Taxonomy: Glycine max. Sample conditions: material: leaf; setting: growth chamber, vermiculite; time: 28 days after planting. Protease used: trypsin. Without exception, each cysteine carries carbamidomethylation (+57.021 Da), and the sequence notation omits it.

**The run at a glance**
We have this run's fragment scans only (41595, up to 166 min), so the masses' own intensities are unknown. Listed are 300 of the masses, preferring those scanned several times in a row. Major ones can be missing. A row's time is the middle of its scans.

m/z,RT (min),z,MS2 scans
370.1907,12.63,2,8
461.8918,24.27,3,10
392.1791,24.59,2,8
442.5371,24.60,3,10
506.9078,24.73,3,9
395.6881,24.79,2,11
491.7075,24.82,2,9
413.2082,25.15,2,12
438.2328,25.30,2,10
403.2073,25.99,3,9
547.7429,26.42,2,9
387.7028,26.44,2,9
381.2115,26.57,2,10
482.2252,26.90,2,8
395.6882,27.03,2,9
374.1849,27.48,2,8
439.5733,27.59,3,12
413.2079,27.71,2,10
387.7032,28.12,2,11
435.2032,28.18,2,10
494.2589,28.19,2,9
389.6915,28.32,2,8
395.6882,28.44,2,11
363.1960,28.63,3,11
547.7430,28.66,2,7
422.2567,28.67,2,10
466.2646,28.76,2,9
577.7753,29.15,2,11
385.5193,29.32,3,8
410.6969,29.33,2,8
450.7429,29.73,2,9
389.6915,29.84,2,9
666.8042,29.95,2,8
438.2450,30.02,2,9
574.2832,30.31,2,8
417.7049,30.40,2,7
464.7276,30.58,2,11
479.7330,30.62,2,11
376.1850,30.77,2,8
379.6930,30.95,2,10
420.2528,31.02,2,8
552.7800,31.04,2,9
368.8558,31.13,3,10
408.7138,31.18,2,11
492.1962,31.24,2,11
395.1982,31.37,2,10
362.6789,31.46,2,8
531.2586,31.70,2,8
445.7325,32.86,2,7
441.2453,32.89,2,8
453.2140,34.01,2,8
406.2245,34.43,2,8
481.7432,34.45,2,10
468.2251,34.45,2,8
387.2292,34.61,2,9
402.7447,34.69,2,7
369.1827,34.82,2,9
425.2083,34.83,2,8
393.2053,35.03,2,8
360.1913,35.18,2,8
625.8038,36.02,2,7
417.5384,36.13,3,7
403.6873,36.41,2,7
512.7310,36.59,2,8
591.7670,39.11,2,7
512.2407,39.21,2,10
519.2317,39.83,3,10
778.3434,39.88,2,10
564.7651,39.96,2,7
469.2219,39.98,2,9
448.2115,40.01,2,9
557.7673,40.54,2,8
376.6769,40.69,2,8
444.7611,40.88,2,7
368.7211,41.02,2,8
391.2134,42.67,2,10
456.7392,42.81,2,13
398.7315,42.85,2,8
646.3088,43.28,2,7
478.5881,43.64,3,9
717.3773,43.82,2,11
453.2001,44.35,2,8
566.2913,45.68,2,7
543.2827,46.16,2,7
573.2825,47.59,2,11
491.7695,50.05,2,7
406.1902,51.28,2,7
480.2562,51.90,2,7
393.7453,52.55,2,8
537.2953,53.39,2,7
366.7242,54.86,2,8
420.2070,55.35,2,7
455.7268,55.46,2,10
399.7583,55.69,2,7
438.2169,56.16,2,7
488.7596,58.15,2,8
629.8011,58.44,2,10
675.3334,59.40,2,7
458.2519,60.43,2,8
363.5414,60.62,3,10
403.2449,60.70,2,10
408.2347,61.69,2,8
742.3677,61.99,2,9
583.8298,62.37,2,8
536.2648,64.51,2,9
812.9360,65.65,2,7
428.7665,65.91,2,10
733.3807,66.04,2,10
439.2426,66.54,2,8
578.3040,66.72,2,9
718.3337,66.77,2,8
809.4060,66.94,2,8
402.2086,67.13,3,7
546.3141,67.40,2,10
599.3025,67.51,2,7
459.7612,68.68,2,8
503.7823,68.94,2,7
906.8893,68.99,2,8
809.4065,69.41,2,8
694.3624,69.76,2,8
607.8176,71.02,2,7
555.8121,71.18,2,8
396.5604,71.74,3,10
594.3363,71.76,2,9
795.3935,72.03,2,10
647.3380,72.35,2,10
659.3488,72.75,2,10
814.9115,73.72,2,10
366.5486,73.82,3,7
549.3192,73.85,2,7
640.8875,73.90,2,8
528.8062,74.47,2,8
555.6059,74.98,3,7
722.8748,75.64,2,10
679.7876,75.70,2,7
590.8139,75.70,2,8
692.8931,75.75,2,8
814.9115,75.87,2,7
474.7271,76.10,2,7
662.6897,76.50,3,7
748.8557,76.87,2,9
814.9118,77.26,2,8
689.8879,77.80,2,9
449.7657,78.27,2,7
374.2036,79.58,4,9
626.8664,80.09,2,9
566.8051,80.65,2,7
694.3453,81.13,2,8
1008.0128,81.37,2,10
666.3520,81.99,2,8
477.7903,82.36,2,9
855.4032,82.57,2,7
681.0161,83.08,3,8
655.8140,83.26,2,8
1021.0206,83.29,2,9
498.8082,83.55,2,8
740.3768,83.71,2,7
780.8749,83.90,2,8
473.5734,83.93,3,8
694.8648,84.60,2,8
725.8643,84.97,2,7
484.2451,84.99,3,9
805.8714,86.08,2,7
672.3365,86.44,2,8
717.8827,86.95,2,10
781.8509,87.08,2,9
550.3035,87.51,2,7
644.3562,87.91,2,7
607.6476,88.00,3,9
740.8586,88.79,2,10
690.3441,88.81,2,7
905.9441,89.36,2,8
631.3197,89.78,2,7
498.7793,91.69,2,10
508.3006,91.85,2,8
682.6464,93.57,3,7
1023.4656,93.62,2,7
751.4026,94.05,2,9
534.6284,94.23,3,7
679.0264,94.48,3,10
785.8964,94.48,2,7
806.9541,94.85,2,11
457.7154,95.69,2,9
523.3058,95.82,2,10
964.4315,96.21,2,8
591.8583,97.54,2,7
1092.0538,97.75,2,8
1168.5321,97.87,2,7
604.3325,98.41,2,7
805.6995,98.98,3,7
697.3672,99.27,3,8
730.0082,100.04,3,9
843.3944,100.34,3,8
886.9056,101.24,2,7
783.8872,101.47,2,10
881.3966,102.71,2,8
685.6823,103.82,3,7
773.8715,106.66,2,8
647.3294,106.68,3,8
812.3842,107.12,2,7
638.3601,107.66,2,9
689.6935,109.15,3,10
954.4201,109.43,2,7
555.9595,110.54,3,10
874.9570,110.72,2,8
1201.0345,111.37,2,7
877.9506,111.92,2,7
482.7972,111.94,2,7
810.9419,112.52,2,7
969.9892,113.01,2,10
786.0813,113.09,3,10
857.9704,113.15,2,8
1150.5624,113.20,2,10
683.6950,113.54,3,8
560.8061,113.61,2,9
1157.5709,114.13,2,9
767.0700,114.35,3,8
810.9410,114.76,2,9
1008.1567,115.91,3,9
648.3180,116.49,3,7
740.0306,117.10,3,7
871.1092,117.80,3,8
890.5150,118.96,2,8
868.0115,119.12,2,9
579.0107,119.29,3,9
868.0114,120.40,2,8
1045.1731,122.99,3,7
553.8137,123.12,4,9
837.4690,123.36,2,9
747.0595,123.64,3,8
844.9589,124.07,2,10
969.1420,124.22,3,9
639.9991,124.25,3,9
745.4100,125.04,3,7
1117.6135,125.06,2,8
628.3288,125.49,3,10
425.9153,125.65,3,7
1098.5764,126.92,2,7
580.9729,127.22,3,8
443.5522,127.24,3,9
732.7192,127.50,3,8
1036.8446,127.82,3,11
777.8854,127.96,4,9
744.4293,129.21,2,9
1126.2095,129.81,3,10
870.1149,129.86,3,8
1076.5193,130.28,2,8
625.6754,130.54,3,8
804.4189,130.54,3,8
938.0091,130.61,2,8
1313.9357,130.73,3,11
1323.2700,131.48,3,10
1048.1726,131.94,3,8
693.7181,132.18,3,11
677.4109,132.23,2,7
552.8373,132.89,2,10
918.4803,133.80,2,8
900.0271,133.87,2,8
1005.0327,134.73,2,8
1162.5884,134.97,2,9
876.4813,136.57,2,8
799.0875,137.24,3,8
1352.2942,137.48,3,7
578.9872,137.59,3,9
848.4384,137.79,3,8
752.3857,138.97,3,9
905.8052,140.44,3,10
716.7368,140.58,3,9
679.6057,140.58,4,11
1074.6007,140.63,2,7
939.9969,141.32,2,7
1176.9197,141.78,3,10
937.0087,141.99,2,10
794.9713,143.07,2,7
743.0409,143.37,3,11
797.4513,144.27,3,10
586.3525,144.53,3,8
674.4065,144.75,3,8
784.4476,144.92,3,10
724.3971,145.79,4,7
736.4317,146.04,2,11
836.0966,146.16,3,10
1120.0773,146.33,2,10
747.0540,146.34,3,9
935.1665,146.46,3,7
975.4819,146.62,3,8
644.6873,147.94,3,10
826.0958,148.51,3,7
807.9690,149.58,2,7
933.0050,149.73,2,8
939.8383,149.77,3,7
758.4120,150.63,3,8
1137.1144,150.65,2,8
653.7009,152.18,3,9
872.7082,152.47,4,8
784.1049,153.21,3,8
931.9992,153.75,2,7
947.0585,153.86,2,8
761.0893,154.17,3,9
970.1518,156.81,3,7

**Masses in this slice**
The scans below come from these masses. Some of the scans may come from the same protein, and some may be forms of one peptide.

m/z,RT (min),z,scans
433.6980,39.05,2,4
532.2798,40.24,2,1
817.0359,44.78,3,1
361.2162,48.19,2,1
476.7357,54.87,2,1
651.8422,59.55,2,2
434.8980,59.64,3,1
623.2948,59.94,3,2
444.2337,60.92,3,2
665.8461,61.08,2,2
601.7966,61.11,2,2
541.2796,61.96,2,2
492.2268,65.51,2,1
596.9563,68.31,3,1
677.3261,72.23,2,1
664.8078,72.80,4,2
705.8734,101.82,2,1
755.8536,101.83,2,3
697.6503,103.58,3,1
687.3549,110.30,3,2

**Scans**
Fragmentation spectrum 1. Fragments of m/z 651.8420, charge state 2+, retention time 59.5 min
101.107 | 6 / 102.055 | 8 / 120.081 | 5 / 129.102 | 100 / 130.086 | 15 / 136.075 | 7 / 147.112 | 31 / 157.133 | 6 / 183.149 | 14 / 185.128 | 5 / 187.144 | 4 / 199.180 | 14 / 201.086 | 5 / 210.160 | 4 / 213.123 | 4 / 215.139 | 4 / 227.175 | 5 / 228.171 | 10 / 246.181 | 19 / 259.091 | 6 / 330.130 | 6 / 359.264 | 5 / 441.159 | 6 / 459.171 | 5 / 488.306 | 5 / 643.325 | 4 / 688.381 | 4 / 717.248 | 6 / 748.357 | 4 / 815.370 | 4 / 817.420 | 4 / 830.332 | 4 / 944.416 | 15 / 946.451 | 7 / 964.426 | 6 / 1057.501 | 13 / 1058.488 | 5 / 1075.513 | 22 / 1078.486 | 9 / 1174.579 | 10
Leading candidate: KVEEEAEEIVK
Conf.: secure
Also possible: none in contention
From: a variant or close relative of Synechocystis YCF37 (LOC100780194, I1J933)
Matched peaks:
101.107: a1
102.055: Imm-E
129.102: y1-H2O
130.086: y1-NH3
147.112: y1
201.086: internal-EA
210.160: b2-H2O
228.171: b2
246.181: y2
259.091: internal-EE
330.130: internal-EEA
359.264: y3
459.171: internal-EEEA
488.306: y4
643.325: parent-NH3²⁺
688.381: y6
815.370: b7
817.420: y7
944.416: b8
1057.501: b9
1058.488: y9-NH3
1075.513: y9
1174.579: y10

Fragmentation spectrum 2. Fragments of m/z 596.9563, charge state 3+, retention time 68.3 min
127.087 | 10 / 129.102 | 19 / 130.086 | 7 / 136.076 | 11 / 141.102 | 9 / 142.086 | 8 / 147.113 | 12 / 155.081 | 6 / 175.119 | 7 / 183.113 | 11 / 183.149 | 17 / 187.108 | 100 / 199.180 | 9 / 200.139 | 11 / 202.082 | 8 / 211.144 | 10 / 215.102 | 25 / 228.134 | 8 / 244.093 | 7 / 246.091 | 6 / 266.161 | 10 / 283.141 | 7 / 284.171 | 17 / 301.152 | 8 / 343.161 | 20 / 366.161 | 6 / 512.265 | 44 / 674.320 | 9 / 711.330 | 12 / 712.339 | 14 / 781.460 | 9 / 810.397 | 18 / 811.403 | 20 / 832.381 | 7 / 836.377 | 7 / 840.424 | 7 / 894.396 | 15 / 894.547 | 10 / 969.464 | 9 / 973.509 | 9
Leading candidate: DVQVMNEGPGHIPMHK
Conf.: probable
Also possible: none in contention
From: ThiC-associated domain-containing protein (LOC100787350, I1N019)
Matched peaks:
127.087: internal-GP-CO
129.102: y1-H2O
130.086: y1-NH3
147.113: y1
155.081: internal-GP
183.149: internal-IP-CO
187.108: a2
200.139: internal-VQ-CO
211.144: internal-IP
215.102: b2
228.134: internal-VQ
244.093: internal-NE
246.091: internal-MN
266.161: y2-H2O
284.171: y2
343.161: b3
366.161: internal-PMH
512.265: y4
674.320: y12²⁺
973.509: y9

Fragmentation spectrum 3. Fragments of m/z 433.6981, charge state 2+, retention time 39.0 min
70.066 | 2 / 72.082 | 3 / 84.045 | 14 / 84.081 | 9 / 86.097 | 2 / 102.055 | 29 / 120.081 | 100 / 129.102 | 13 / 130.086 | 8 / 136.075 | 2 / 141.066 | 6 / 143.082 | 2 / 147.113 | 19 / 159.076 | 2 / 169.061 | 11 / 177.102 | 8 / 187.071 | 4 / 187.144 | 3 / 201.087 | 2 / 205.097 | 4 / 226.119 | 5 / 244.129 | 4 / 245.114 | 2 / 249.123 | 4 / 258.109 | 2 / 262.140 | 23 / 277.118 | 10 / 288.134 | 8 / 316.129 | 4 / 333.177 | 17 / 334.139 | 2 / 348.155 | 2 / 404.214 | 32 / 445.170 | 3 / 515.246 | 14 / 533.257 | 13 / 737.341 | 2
Leading candidate: EGFEAADK
Conf.: secure
Also possible: none in contention
From: Synechocystis YCF37 (LOC100780194, I1J933)
Matched peaks:
84.045: Imm-E-H2O
84.081: Imm-K-NH3
102.055: a1
120.081: Imm-F
129.102: y1-H2O
130.086: y1-NH3
143.082: internal-AA
147.113: y1
159.076: a2
169.061: b2-H2O
177.102: internal-GF-CO
187.071: b2
201.087: internal-EA
205.097: internal-GF
244.129: y2-H2O
245.114: y2-NH3
249.123: internal-FE-CO
258.109: internal-AAD
262.140: y2
277.118: internal-FE
316.129: b3-H2O
333.177: y3
334.139: b3
348.155: internal-FEA
404.214: y4
445.170: b4-H2O
515.246: y5-H2O
533.257: y5
737.341: y7

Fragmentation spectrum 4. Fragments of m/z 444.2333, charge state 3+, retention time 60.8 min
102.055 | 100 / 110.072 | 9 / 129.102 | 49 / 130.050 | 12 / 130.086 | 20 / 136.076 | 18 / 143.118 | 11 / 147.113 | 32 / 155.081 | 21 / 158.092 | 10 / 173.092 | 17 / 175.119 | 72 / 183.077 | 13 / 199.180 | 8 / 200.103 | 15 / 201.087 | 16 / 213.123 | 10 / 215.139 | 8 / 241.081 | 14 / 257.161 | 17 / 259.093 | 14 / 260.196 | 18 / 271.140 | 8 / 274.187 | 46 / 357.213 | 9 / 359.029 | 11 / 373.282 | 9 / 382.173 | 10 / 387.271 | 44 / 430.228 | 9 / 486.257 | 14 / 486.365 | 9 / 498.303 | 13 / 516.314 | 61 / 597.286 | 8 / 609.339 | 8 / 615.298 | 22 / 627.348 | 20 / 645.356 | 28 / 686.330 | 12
Leading candidate: KVEEEAEEIVR
Conf.: secure
Also possible: none in contention
From: Synechocystis YCF37 (LOC100780194, I1J933)
Matched peaks:
102.055: Imm-E
158.092: y1-NH3
173.092: internal-EA-CO
175.119: y1
183.077: internal-EA-H2O
201.087: internal-EA
241.081: internal-EE-H2O
257.161: y2-NH3
259.093: internal-EE
274.187: y2
357.213: b3
387.271: y3
486.257: b4
498.303: y4-H2O
516.314: y4
597.286: b5-H2O
615.298: b5
627.348: y5-H2O
645.356: y5
686.330: b6

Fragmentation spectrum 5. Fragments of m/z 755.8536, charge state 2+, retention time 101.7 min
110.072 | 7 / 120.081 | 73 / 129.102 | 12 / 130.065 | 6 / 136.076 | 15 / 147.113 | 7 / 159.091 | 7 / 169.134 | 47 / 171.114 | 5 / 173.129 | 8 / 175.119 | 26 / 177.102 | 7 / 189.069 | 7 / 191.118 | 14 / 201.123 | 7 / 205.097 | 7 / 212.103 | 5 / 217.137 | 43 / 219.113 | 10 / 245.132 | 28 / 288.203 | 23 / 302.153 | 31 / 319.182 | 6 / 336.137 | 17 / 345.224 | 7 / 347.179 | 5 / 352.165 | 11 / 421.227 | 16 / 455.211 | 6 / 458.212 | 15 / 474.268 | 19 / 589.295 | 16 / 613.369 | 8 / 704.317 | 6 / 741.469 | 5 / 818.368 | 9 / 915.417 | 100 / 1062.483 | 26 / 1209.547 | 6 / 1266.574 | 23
Leading candidate: LMGFFPNDDEVAR
Conf.: secure
Also possible: none in contention
From: NADH-ubiquinone oxidoreductase 21kDa subunit N-terminal domain-containing protein (LOC100306111, C6SY14)
Matched peaks:
120.081: Imm-F
171.114: internal-VA
175.119: y1
177.102: internal-GF-CO
189.069: internal-MG
205.097: internal-GF
212.103: internal-PN
217.137: a2
245.132: b2
302.153: b3
336.137: internal-MGF
345.224: y3
352.165: internal-GFF
458.212: y8²⁺
474.268: y4
589.295: y5
704.317: y6
818.368: y7
915.417: y8
1062.483: y9
1209.547: y10
1266.574: y11

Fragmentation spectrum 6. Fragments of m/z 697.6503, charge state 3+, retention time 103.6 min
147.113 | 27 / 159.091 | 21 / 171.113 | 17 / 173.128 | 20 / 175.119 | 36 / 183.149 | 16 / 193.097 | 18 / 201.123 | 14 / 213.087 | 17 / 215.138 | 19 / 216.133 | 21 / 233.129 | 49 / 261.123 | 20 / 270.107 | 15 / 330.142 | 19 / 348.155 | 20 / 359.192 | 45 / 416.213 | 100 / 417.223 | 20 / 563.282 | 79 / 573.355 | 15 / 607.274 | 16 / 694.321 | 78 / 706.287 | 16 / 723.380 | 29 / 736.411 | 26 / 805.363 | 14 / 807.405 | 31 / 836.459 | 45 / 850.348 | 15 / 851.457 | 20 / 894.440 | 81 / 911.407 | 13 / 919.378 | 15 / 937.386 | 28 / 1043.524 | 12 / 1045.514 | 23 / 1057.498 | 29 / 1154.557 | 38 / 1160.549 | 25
Leading candidate: SKEFDNESPYSIMFGPDK
Conf.: secure
Also possible: none in contention
From: Calnexin homolog (LOC100810595, A0A0R0K6C1)
Matched peaks:
147.113: y1
173.128: internal-SI-CO
201.123: internal-SI
213.087: internal-PD
216.133: b2
233.129: internal-PY-CO
261.123: internal-PY
270.107: internal-GPD
330.142: internal-SPY-H2O
348.155: internal-SPY
359.192: y3
416.213: y4
563.282: y5
607.274: b5
694.321: y6
807.405: y7
850.348: b7
894.440: y8
919.378: b8-H2O
937.386: b8
1057.498: y9
1154.557: y10

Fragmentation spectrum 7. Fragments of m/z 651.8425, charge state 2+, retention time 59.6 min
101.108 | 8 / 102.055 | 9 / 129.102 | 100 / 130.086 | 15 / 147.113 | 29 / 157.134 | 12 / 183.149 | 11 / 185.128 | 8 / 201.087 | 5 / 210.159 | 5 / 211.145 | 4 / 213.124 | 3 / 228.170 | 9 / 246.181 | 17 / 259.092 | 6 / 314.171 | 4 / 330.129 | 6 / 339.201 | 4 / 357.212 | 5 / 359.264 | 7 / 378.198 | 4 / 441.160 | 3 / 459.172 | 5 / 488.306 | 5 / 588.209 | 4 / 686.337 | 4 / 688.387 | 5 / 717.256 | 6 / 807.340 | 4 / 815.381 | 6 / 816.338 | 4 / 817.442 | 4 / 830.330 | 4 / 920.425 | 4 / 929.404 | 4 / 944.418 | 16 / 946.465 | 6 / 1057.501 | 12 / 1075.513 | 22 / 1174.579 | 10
Same precursor as scan 1 and at about the same time. Recurring here: scan 1's b9, y1, y2, y3, y4, y6, y9 and y10.
Leading candidate: KVEEEAEEIVK
Conf.: secure
Also possible: none in contention
From: a variant or close relative of Synechocystis YCF37 (LOC100780194, I1J933)
Matched peaks:
101.108: a1
102.055: Imm-E
129.102: y1-H2O
130.086: y1-NH3
147.113: y1
201.087: internal-EA
210.159: b2-H2O
211.145: b2-NH3
228.170: b2
246.181: y2
259.092: internal-EE
330.129: internal-EEA
339.201: b3-H2O
357.212: b3
359.264: y3
459.172: internal-EEEA
488.306: y4
686.337: b6
688.387: y6
815.381: b7
944.418: b8
946.465: y8
1057.501: b9
1075.513: y9
1174.579: y10
Looks chimeric with: ALEALNEADGSSK (2+, m/z 652.82): b2 185.128, b3 314.171, y4 378.198, y8 807.340, y9 920.425

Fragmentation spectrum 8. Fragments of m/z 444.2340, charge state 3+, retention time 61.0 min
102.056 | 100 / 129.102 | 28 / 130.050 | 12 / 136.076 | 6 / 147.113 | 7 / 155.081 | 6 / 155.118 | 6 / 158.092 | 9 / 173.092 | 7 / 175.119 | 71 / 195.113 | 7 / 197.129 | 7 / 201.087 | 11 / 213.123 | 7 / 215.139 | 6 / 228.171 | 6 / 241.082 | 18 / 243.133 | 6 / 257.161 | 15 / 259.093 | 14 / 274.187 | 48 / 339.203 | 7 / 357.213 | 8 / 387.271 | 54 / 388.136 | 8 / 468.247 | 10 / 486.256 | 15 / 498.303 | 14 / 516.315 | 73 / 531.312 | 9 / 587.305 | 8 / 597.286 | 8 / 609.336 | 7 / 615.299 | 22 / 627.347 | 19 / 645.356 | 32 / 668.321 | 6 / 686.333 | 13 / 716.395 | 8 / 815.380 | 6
Same precursor as scan 4 and at about the same time. The peaks in common include that scan's b4, b5, b6, y1, y2, y3, y4 and y5.
Leading candidate: KVEEEAEEIVR
Conf.: secure
Also possible: none in contention
From: Synechocystis YCF37 (LOC100780194, I1J933)
Matched peaks:
102.056: Imm-E
158.092: y1-NH3
173.092: internal-EA-CO
175.119: y1
201.087: internal-EA
215.139: internal-EI-CO
228.171: b2
241.082: internal-EE-H2O
243.133: internal-EI
257.161: y2-NH3
259.093: internal-EE
274.187: y2
339.203: b3-H2O
357.213: b3
387.271: y3
388.136: internal-EEE
468.247: b4-H2O
486.256: b4
498.303: y4-H2O
516.315: y4
587.305: a5
597.286: b5-H2O
615.299: b5
627.347: y5-H2O
645.356: y5
668.321: b6-H2O
686.333: b6
716.395: y6
815.380: b7

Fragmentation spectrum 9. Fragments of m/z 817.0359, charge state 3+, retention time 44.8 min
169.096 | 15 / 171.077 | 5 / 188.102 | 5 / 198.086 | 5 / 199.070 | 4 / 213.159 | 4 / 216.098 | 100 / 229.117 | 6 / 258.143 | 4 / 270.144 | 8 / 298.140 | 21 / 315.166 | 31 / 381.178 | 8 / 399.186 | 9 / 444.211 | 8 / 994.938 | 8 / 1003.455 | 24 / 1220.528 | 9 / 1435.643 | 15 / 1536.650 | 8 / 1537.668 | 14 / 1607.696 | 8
Leading candidate: TNVEPAETATSQGSGENEENKEK
Conf.: probable
Also possible: none in contention
From: Calnexin homolog (LOC100810595, A0A0R0K6C1)
Matched peaks:
169.096: internal-PA
188.102: a2
198.086: b2-H2O
199.070: b2-NH3
216.098: b2
229.117: internal-VE
258.143: y2-H2O
298.140: b3-NH3
315.166: b3
399.186: internal-PAET
444.211: b4
994.938: y19-NH3²⁺
1003.455: y19²⁺
1220.528: y11
1435.643: y13
1536.650: y14
1607.696: y15

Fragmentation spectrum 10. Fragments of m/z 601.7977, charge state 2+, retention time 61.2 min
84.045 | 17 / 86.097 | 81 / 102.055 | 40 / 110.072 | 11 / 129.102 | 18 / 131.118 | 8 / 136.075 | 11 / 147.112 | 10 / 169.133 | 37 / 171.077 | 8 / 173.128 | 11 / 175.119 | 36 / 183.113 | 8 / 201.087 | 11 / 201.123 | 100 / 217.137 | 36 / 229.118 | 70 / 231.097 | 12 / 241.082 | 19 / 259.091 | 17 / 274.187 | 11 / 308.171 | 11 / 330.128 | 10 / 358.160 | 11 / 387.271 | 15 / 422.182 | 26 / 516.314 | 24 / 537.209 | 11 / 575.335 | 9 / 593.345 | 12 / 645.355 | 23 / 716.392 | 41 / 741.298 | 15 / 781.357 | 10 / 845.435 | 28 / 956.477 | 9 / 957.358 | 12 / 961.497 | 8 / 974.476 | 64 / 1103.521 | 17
Compared with scan 4, this peptide measures about 128.10 Da lighter. Recurring here: that scan's y1, y2, y3, y4 and y5. Shifted by that mass: that scan's b3 to 229.118 (b2 here), b4 to 358.160 (b3 here).
Leading candidate: VEEEAEEIVR
Conf.: secure
Also possible: none in contention
From: Synechocystis YCF37 (LOC100780194, I1J933)
Matched peaks:
84.045: Imm-E-H2O
86.097: Imm-L/I
102.055: Imm-E
175.119: y1
201.087: internal-EA
201.123: a2
229.118: b2
231.097: internal-EE-CO
241.082: internal-EE-H2O
259.091: internal-EE
274.187: y2
330.128: internal-EEA
358.160: b3
387.271: y3
516.314: y4
645.355: y5
716.392: y6
845.435: y7
974.476: y8
1103.521: y9

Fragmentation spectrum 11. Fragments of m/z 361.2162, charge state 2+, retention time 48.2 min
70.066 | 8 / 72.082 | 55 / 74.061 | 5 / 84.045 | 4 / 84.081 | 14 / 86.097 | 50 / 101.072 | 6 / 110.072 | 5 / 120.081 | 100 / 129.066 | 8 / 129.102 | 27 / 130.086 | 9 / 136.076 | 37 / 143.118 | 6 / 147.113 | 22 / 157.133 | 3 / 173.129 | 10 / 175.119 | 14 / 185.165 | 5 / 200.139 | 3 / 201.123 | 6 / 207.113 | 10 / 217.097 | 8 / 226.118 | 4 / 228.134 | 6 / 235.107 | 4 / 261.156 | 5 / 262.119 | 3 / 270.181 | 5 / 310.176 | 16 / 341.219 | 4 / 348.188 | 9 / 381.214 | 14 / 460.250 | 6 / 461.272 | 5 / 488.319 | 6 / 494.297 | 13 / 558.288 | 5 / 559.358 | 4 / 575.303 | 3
Leading candidate: AGVIAYK
Conf.: secure
Also possible: none in contention
From: ThiC-associated domain-containing protein (LOC100787350, I1N019)
Matched peaks:
72.082: Imm-V
84.081: Imm-K-NH3
86.097: Imm-L/I
101.072: a2
129.066: b2
129.102: y1-H2O
130.086: y1-NH3
136.076: Imm-Y
147.113: y1
200.139: a3
207.113: internal-AY-CO
228.134: b3
235.107: internal-AY
270.181: internal-GVI
310.176: y2
341.219: b4
381.214: y3
494.297: y4

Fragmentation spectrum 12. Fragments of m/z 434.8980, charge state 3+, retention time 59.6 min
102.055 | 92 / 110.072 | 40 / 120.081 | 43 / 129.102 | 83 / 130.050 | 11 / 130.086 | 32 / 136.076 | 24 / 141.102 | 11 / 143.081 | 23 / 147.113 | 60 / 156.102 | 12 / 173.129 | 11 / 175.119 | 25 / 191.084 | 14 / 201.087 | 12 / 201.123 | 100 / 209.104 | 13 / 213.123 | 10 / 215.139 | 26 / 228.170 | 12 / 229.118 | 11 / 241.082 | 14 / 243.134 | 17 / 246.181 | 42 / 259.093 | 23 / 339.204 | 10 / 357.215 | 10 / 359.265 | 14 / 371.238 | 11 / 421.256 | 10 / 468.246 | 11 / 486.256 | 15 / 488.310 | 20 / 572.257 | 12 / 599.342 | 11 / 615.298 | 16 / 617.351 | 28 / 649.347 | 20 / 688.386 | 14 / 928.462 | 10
Same neutral mass as scan 7, at another charge and at about the same time. Recurring here: scan 7's b2, b3, y1, y2, y3, y4 and y6.
Leading candidate: KVEEEAEEIVK
Conf.: secure
Also possible: none in contention
From: a variant or close relative of Synechocystis YCF37 (LOC100780194, I1J933)
Matched peaks:
102.055: Imm-E
129.102: y1-H2O
130.086: y1-NH3
147.113: y1
228.170: b2
246.181: y2
339.204: b3-H2O
357.215: b3
359.265: y3
468.246: b4-H2O
486.256: b4
488.310: y4
599.342: y5-H2O
615.298: b5
617.351: y5
688.386: y6
928.462: y8-H2O

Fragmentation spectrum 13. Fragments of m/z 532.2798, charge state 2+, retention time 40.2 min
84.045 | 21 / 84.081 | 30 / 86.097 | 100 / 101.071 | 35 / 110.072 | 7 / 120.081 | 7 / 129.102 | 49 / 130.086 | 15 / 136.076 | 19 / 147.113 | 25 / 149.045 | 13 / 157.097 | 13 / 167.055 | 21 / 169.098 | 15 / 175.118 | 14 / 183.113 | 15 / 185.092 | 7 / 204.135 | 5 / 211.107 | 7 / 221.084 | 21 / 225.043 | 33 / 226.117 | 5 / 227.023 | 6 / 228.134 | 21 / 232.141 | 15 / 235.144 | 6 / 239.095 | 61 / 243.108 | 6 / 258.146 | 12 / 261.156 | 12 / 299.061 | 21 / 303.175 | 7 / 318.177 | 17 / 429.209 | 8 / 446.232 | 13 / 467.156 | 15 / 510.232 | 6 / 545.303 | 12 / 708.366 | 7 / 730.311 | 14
Leading candidate: LNQYVQGNK
Conf.: secure
Also possible: none in contention
From: J domain-containing protein (GLYMA_01G245700, K7K5P1)
Matched peaks:
84.045: Imm-Q-NH3
84.081: Imm-K-NH3
86.097: Imm-L/I
101.071: Imm-Q
129.102: y1-H2O
130.086: y1-NH3
136.076: Imm-Y
147.113: y1
211.107: b2-NH3
228.134: b2
261.156: y2
318.177: y3
429.209: y4-NH3
446.232: y4
545.303: y5
708.366: y6

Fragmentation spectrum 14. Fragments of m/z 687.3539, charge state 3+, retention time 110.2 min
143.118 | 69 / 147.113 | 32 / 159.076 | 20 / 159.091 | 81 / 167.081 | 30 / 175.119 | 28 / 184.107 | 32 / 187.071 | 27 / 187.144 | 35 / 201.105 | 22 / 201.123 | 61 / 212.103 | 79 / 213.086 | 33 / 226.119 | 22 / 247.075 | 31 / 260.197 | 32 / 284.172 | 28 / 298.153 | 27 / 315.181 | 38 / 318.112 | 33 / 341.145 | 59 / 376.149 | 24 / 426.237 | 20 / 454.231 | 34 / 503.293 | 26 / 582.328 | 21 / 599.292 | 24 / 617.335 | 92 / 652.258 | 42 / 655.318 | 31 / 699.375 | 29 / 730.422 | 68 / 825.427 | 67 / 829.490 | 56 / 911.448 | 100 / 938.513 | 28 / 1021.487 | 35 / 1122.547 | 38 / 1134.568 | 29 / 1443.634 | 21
Leading candidate: GIWKPQDIPNPDYFEIK
Conf.: probable
Also possible: none in contention
From: Calnexin homolog (LOC100810595, A0A0R0K6C1)
Matched peaks:
143.118: a2
147.113: y1
159.091: Imm-W
260.197: y2
341.145: internal-PQD
376.149: internal-PDY
454.231: internal-PQDI
652.258: internal-PDYFE
699.375: y5
825.427: b7
911.448: y7
938.513: b8
1122.547: y9

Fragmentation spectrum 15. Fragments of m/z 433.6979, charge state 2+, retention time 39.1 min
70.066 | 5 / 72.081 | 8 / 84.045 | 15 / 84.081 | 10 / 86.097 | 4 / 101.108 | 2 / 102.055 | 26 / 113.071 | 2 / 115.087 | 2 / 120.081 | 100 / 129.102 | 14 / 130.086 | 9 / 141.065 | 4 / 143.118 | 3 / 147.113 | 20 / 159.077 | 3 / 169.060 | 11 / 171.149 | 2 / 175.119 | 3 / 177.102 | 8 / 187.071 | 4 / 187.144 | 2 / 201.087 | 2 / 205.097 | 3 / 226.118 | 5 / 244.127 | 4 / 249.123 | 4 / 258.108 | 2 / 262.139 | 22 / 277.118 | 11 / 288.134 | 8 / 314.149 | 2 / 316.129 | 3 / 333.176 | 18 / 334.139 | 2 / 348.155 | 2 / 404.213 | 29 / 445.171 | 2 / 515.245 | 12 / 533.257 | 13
The same precursor as scan 3 and at about the same time. Recurring here: that scan's b2, b3, y1, y2, y3, y4 and y5.
Leading candidate: EGFEAADK
Conf.: secure
Also possible: none in contention
From: Synechocystis YCF37 (LOC100780194, I1J933)
Matched peaks:
84.045: Imm-E-H2O
84.081: Imm-K-NH3
101.108: Imm-K
102.055: a1
120.081: Imm-F
129.102: y1-H2O
130.086: y1-NH3
147.113: y1
159.077: a2
169.060: b2-H2O
177.102: internal-GF-CO
187.071: b2
201.087: internal-EA
205.097: internal-GF
244.127: y2-H2O
249.123: internal-FE-CO
258.108: internal-AAD
262.139: y2
277.118: internal-FE
316.129: b3-H2O
333.176: y3
334.139: b3
348.155: internal-FEA
404.213: y4
445.171: b4-H2O
515.245: y5-H2O
533.257: y5

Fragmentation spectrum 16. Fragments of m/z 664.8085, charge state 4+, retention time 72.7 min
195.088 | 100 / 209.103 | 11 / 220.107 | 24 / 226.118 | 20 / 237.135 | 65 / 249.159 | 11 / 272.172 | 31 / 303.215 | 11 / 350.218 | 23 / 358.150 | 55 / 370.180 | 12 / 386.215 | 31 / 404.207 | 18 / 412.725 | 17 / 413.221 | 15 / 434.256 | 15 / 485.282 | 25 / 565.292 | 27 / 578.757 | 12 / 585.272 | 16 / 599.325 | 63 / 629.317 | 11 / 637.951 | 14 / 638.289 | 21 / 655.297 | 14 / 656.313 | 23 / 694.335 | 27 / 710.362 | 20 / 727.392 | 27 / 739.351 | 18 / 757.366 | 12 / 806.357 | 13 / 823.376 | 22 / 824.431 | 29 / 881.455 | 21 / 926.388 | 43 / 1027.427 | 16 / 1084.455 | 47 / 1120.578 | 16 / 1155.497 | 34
Leading candidate: VHLSGEEGHFDTYDTSGPQNVNPR
Conf.: probable
Also possible: none in contention
From: ThiC-associated domain-containing protein (LOC100787350, I1N019)
Matched peaks:
237.135: b2
272.172: y2
350.218: b3
386.215: y3
404.207: y7-NH3²⁺
412.725: y7²⁺
485.282: y4
599.325: y5
655.297: b12²⁺
710.362: y6-NH3
727.392: y6
824.431: y7
881.455: y8

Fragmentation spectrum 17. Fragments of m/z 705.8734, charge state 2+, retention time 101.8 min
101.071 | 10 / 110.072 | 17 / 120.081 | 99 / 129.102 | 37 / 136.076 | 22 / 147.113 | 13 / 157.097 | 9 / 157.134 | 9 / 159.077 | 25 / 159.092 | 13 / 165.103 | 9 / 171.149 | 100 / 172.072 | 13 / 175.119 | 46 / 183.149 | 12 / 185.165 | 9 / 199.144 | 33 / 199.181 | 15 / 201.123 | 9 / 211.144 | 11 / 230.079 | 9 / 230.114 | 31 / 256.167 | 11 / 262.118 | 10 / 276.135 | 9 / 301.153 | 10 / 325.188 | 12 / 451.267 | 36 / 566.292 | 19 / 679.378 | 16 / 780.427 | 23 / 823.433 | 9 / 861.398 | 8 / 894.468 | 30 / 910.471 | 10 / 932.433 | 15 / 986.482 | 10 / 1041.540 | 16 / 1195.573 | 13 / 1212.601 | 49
Leading candidate: VVGNFNTLDYLR
Conf.: secure
Also possible: none in contention
From: NADH-ubiquinone oxidoreductase 21kDa subunit N-terminal domain-containing protein (LOC100306111, C6SY14)
Matched peaks:
120.081: Imm-F
129.102: internal-VG-CO
136.076: Imm-Y
157.097: internal-VG
171.149: a2
172.072: internal-GN
175.119: y1
199.144: b2
256.167: b3
262.118: internal-NF
451.267: y3
566.292: y4
679.378: y5
780.427: y6
894.468: y7
1041.540: y8
1195.573: y10-NH3
1212.601: y10

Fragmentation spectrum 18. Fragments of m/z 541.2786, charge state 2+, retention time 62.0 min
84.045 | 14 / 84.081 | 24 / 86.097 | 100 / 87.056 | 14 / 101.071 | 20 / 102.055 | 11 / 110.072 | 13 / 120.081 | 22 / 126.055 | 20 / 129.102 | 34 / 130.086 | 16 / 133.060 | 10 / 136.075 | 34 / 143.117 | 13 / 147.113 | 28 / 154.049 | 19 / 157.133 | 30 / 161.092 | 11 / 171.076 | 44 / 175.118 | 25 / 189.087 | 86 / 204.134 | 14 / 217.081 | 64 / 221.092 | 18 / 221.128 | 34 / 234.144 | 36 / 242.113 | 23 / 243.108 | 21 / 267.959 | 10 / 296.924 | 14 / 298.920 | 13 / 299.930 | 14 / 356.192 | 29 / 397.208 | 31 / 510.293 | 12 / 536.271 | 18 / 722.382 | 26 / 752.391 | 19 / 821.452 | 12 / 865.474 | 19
Leading candidate: SELNQIYSK
Conf.: secure
Also possible: none in contention
From: Prefoldin subunit 2 (LOC100786369, I1LYK6)
Matched peaks:
84.045: Imm-E-H2O
84.081: Imm-K-NH3
86.097: Imm-L/I
87.056: Imm-N
101.071: Imm-Q
102.055: Imm-E
129.102: y1-H2O
130.086: y1-NH3
136.075: Imm-Y
147.113: y1
189.087: a2
217.081: b2
234.144: y2
243.108: internal-NQ
356.192: internal-LNQ
397.208: y3
510.293: y4
752.391: y6
865.474: y7

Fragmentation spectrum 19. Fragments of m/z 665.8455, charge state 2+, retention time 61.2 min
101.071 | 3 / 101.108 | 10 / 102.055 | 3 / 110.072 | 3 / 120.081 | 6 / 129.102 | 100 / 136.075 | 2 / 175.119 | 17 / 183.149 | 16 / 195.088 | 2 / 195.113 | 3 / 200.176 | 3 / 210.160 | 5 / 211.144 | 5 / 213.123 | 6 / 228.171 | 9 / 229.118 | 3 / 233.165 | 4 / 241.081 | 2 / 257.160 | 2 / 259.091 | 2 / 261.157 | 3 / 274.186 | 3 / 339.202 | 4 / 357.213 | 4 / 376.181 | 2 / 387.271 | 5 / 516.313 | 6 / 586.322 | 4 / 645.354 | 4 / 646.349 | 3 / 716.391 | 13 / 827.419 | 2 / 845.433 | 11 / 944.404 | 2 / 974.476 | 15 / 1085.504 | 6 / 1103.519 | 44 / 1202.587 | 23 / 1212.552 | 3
Same neutral mass as scan 4, in a different charge state and at about the same time. Shared peaks include scan 4's b3, y1, y2, y3, y4 and y5.
Leading candidate: KVEEEAEEIVR
Conf.: secure
Also possible: none in contention
From: Synechocystis YCF37 (LOC100780194, I1J933)
Matched peaks:
101.108: a1
102.055: Imm-E
175.119: y1
200.176: a2
210.160: b2-H2O
211.144: b2-NH3
228.171: b2
229.118: internal-VE
241.081: internal-EE-H2O
257.160: y2-NH3
259.091: internal-EE
274.186: y2
339.202: b3-H2O
357.213: b3
387.271: y3
516.313: y4
645.354: y5
716.391: y6
827.419: y7-H2O
845.433: y7
974.476: y8
1085.504: y9-H2O
1103.519: y9
1202.587: y10

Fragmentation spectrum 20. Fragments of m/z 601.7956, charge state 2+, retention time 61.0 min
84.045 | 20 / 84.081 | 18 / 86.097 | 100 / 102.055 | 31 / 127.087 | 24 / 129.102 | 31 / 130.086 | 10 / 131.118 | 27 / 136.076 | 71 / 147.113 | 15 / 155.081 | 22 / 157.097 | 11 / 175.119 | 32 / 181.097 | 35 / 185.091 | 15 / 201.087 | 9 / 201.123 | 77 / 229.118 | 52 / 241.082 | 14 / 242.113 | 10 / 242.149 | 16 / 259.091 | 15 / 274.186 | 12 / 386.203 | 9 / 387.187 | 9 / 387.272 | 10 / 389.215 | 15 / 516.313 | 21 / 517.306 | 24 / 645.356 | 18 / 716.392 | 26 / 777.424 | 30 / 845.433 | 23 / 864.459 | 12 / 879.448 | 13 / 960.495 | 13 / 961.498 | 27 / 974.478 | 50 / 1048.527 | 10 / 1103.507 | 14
The same precursor as scan 10 and at about the same time. Shared peaks include that scan's y1, y2, y3, y4, y5, y6, y7 and y8.
Leading candidate: VEEEAEEIVR
Conf.: probable
Also possible: none in contention
From: Synechocystis YCF37 (LOC100780194, I1J933)
Matched peaks:
84.045: Imm-E-H2O
86.097: Imm-L/I
102.055: Imm-E
175.119: y1
201.087: internal-EA
201.123: a2
229.118: b2
241.082: internal-EE-H2O
259.091: internal-EE
274.186: y2
387.272: y3
516.313: y4
645.356: y5
716.392: y6
845.433: y7
974.478: y8

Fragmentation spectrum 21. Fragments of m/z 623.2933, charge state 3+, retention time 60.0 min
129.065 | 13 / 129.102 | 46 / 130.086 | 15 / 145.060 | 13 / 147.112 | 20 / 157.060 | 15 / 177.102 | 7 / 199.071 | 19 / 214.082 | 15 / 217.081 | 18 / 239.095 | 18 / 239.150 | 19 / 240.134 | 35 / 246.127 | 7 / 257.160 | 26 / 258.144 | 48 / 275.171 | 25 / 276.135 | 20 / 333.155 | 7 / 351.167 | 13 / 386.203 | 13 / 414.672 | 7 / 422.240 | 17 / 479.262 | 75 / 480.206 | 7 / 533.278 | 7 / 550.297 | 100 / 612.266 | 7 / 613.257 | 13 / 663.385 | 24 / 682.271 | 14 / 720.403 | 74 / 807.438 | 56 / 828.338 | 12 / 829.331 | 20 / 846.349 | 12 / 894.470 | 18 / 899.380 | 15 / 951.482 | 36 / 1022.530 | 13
Leading candidate: QKEEDSEAGSSGLAGFQK
Conf.: secure
Also possible: none in contention
From: Calnexin homolog (LOC100810595, A0A0R0K6C1)
Matched peaks:
129.065: internal-AG
129.102: y1-H2O
130.086: y1-NH3
145.060: internal-GS
147.112: y1
199.071: internal-SE-H2O
217.081: internal-SE
239.150: b2-H2O
240.134: y4²⁺
257.160: b2
258.144: y2-NH3
275.171: y2
276.135: internal-FQ
333.155: internal-GFQ
386.203: b3
414.672: b7-H2O²⁺
422.240: y3
479.262: y4
533.278: y5-NH3
550.297: y5
612.266: b5-H2O
663.385: y6
720.403: y7
807.438: y8
828.338: b7-H2O
846.349: b7
894.470: y9
899.380: b8-H2O
951.482: y10
1022.530: y11

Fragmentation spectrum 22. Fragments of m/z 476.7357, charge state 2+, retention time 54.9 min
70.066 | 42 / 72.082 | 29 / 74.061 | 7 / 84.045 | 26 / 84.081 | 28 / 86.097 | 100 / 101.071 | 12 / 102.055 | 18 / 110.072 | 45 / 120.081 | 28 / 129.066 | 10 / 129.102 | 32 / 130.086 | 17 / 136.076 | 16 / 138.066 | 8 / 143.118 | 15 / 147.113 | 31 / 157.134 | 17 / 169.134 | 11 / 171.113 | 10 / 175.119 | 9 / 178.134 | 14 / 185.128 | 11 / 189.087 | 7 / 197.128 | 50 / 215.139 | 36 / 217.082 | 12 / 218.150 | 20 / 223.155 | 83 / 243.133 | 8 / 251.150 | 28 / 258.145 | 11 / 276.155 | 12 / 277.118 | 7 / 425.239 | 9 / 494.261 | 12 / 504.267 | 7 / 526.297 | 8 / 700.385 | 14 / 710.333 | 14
Leading candidate: EISEFEAK
Conf.: secure
Also possible: none in contention
From: Prefoldin subunit 2 (LOC100786369, I1LYK6)
Matched peaks:
84.045: Imm-E-H2O
84.081: Imm-K-NH3
86.097: Imm-L/I
102.055: a1
120.081: Imm-F
129.102: y1-H2O
130.086: y1-NH3
147.113: y1
215.139: a2
218.150: y2
243.133: b2
494.261: y4
710.333: y6

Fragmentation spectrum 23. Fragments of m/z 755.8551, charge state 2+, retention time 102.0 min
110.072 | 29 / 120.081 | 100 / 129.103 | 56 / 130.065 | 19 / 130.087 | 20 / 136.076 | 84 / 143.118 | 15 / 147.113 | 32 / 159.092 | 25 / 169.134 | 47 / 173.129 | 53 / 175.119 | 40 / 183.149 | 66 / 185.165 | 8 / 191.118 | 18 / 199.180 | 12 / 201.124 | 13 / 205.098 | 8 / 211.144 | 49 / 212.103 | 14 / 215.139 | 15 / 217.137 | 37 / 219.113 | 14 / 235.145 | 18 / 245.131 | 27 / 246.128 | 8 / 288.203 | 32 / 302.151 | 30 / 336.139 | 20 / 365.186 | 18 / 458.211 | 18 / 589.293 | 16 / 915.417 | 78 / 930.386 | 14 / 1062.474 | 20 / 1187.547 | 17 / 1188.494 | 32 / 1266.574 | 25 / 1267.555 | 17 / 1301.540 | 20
Same precursor as scan 5 and at about the same time. Shared peaks include scan 5's b2, b3, y1, y5, y8, y8²⁺, y9 and y11.
Leading candidate: LMGFFPNDDEVAR
Conf.: secure
Also possible: none in contention
From: NADH-ubiquinone oxidoreductase 21kDa subunit N-terminal domain-containing protein (LOC100306111, C6SY14)
Matched peaks:
120.081: Imm-F
175.119: y1
217.137: a2
245.131: b2
302.151: b3
336.139: internal-MGF
458.211: y8²⁺
589.293: y5
915.417: y8
1062.474: y9
1266.574: y11

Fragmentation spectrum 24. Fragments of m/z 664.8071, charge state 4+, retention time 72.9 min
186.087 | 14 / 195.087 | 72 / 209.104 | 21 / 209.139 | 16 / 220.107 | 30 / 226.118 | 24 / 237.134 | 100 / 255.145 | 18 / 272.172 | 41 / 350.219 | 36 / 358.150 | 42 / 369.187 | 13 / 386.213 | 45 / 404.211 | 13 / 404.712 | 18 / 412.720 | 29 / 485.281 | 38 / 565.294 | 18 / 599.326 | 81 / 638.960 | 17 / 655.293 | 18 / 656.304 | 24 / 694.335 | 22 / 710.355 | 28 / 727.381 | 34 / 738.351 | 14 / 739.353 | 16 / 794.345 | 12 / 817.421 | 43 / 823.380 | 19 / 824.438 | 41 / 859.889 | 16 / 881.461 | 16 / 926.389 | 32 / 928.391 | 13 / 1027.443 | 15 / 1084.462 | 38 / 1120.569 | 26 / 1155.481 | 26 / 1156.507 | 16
Same precursor as scan 16 and at about the same time. Recurring here: that scan's y2, y3, y4, y5, y6, y7, y7²⁺ and y8.
Leading candidate: VHLSGEEGHFDTYDTSGPQNVNPR
Conf.: probable
Also possible: none in contention
From: ThiC-associated domain-containing protein (LOC100787350, I1N019)
Matched peaks:
195.087: internal-GH
209.139: a2
226.118: internal-PQ
237.134: b2
255.145: y2-NH3
272.172: y2
350.219: b3
369.187: y3-NH3
386.213: y3
404.211: y7-NH3²⁺
412.720: y7²⁺
485.281: y4
599.326: y5
655.293: b12²⁺
710.355: y6-NH3
727.381: y6
794.345: b14²⁺
824.438: y7
881.461: y8

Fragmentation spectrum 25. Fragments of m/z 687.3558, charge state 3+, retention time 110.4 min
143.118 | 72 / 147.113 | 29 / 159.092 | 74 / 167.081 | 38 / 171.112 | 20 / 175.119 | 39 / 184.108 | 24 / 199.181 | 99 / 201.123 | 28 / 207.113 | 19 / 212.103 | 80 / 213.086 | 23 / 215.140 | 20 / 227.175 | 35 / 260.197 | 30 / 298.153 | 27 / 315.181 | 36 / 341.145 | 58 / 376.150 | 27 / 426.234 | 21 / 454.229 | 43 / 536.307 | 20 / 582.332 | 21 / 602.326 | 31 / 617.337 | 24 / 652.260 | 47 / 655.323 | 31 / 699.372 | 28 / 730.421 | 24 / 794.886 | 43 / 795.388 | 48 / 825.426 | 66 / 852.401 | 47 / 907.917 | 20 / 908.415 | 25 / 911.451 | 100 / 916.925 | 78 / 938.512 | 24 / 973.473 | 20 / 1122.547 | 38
Same precursor as scan 14 and at about the same time. The peaks in common include scan 14's b7, b8, y1, y2, y5, y7 and y9.
Leading candidate: GIWKPQDIPNPDYFEIK
Conf.: secure
Also possible: none in contention
From: Calnexin homolog (LOC100810595, A0A0R0K6C1)
Matched peaks:
143.118: a2
147.113: y1
159.092: Imm-W
171.112: b2
260.197: y2
341.145: internal-PQD
376.150: internal-PDY
454.229: internal-PQDI
536.307: y4
652.260: internal-PDYFE
699.372: y5
825.426: b7
911.451: y7
938.512: b8
1122.547: y9

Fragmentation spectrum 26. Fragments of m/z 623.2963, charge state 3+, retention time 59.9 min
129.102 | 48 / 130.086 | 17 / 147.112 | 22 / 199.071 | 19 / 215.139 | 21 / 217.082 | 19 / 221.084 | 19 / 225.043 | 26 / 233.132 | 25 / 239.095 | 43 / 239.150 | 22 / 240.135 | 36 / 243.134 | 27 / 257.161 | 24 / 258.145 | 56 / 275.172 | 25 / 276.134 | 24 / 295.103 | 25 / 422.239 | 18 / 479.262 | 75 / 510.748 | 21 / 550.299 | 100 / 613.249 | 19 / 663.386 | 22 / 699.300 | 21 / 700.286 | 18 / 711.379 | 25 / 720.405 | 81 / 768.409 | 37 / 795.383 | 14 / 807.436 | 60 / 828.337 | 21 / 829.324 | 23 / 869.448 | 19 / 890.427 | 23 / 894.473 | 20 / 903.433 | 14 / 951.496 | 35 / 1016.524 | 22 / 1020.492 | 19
Same precursor as scan 21 and at about the same time. Recurring here: scan 21's y4, y4²⁺, y5, y6, y7, y8, y9 and y10.
Leading candidate: QKEEDSEAGSSGLAGFQK
Conf.: secure
Also possible: none in contention
From: Calnexin homolog (LOC100810595, A0A0R0K6C1)
Matched peaks:
129.102: y1-H2O
130.086: y1-NH3
147.112: y1
199.071: internal-SE-H2O
217.082: internal-SE
239.150: b2-H2O
240.135: y4²⁺
257.161: b2
258.145: y2-NH3
275.172: y2
276.134: internal-FQ
422.239: y3
479.262: y4
550.299: y5
613.249: b5-NH3
663.386: y6
699.300: b6-H2O
700.286: b6-NH3
720.405: y7
807.436: y8
828.337: b7-H2O
829.324: b7-NH3
894.473: y9
951.496: y10

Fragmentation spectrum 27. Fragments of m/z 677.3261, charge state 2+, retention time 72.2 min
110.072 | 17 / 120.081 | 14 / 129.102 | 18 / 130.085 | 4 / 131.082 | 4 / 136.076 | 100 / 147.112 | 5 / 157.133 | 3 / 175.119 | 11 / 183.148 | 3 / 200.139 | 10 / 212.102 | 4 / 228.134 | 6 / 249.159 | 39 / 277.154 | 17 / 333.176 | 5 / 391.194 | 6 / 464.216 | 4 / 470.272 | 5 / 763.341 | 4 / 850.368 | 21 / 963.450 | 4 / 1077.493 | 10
Leading candidate: YLNLSNNAMGEK
Conf.: secure
Also possible: none in contention
From: WPP domain-containing protein (LOC100819800, K7LH21)
Matched peaks:
129.102: y1-H2O
130.085: y1-NH3
136.076: Imm-Y
147.112: y1
200.139: internal-LN-CO
228.134: internal-LN
249.159: a2
277.154: b2
333.176: y3
391.194: b3
464.216: y4
763.341: y7
850.368: y8
963.450: y9
1077.493: y10

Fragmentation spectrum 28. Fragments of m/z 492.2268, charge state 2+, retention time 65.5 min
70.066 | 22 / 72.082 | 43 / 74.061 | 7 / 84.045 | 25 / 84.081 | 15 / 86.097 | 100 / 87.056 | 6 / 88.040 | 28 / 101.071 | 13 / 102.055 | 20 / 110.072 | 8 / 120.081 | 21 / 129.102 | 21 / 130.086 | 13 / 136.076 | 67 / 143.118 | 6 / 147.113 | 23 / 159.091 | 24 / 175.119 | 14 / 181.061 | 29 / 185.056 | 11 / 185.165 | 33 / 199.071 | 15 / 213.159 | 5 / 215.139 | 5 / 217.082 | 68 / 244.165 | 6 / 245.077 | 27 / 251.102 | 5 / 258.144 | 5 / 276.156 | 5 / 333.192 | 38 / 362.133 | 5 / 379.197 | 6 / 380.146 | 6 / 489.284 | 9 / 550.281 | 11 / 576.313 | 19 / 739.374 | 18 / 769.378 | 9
Leading candidate: DEYSGVWK
Conf.: secure
Also possible: none in contention
From: Calnexin homolog (LOC100810595, A0A0R0K6C1)
Matched peaks:
72.082: Imm-V
84.045: Imm-E-H2O
84.081: Imm-K-NH3
88.040: a1
102.055: Imm-E
129.102: y1-H2O
130.086: y1-NH3
136.076: Imm-Y
147.113: y1
159.091: Imm-W
217.082: a2
245.077: b2
251.102: internal-YS
333.192: y2
380.146: a3
489.284: y4
576.313: y5
739.374: y6

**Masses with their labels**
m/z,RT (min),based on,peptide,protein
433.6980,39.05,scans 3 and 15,EGFEAADK,Synechocystis YCF37 (I1J933)
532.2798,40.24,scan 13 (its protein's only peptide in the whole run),LNQYVQGNK,J domain-containing protein (K7K5P1) (rests on one peptide)
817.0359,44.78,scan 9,TNVEPAETATSQGSGENEENKEK,Calnexin homolog (A0A0R0K6C1)
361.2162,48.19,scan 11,AGVIAYK,ThiC-associated domain-containing protein (I1N019)
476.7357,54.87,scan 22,EISEFEAK,Prefoldin subunit 2 (I1LYK6)
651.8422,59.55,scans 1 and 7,KVEEEAEEIVK,a variant or close relative of Synechocystis YCF37 (I1J933)
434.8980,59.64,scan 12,KVEEEAEEIVK,a variant or close relative of Synechocystis YCF37 (I1J933)
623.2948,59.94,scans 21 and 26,QKEEDSEAGSSGLAGFQK,Calnexin homolog (A0A0R0K6C1)
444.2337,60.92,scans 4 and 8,KVEEEAEEIVR,Synechocystis YCF37 (I1J933)
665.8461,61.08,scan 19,KVEEEAEEIVR,Synechocystis YCF37 (I1J933)
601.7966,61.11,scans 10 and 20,VEEEAEEIVR,Synechocystis YCF37 (I1J933)
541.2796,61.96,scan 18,SELNQIYSK,Prefoldin subunit 2 (I1LYK6)
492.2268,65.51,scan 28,DEYSGVWK,Calnexin homolog (A0A0R0K6C1)
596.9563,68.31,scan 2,DVQVMNEGPGHIPMHK,ThiC-associated domain-containing protein (I1N019)
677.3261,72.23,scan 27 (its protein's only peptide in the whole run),YLNLSNNAMGEK,WPP domain-containing protein (K7LH21) (rests on one peptide)
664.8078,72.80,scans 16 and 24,VHLSGEEGHFDTYDTSGPQNVNPR,ThiC-associated domain-containing protein (I1N019)
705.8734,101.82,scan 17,VVGNFNTLDYLR,NADH-ubiquinone oxidoreductase 21kDa subunit N-terminal domain-containing protein (C6SY14)
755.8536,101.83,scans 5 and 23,LMGFFPNDDEVAR,NADH-ubiquinone oxidoreductase 21kDa subunit N-terminal domain-containing protein (C6SY14)
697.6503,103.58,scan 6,SKEFDNESPYSIMFGPDK,Calnexin homolog (A0A0R0K6C1)
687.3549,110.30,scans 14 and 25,GIWKPQDIPNPDYFEIK,Calnexin homolog (A0A0R0K6C1)

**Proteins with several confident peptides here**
- Scans 1, 3, 4, 7, 8, 10, 12, 15, 19 and 20: 4 peptides of Synechocystis YCF37 (LOC100780194, I1J933) or of its close relatives.
- Scans 2, 11, 16 and 24: 3 peptides of ThiC-associated domain-containing protein (LOC100787350, I1N019). These scans cover residues 122-145, 420-435 and 505-511 of its 647 residues.
- Scans 5, 17 and 23: 2 peptides of NADH-ubiquinone oxidoreductase 21kDa subunit N-terminal domain-containing protein (LOC100306111, C6SY14). These scans cover residues 25-36 and 85-97 of its 101 residues.
- Scans 6, 9, 14, 21, 25, 26 and 28: 5 peptides of Calnexin homolog (LOC100810595, A0A0R0K6C1). These scans cover residues 56-63, 132-149, 348-364, 418-435 and 503-525 of its 541 residues.
- Scans 18 and 22: 2 peptides of Prefoldin subunit 2 (LOC100786369, I1LYK6). These scans cover residues 28-36 and 107-114 of its 149 residues.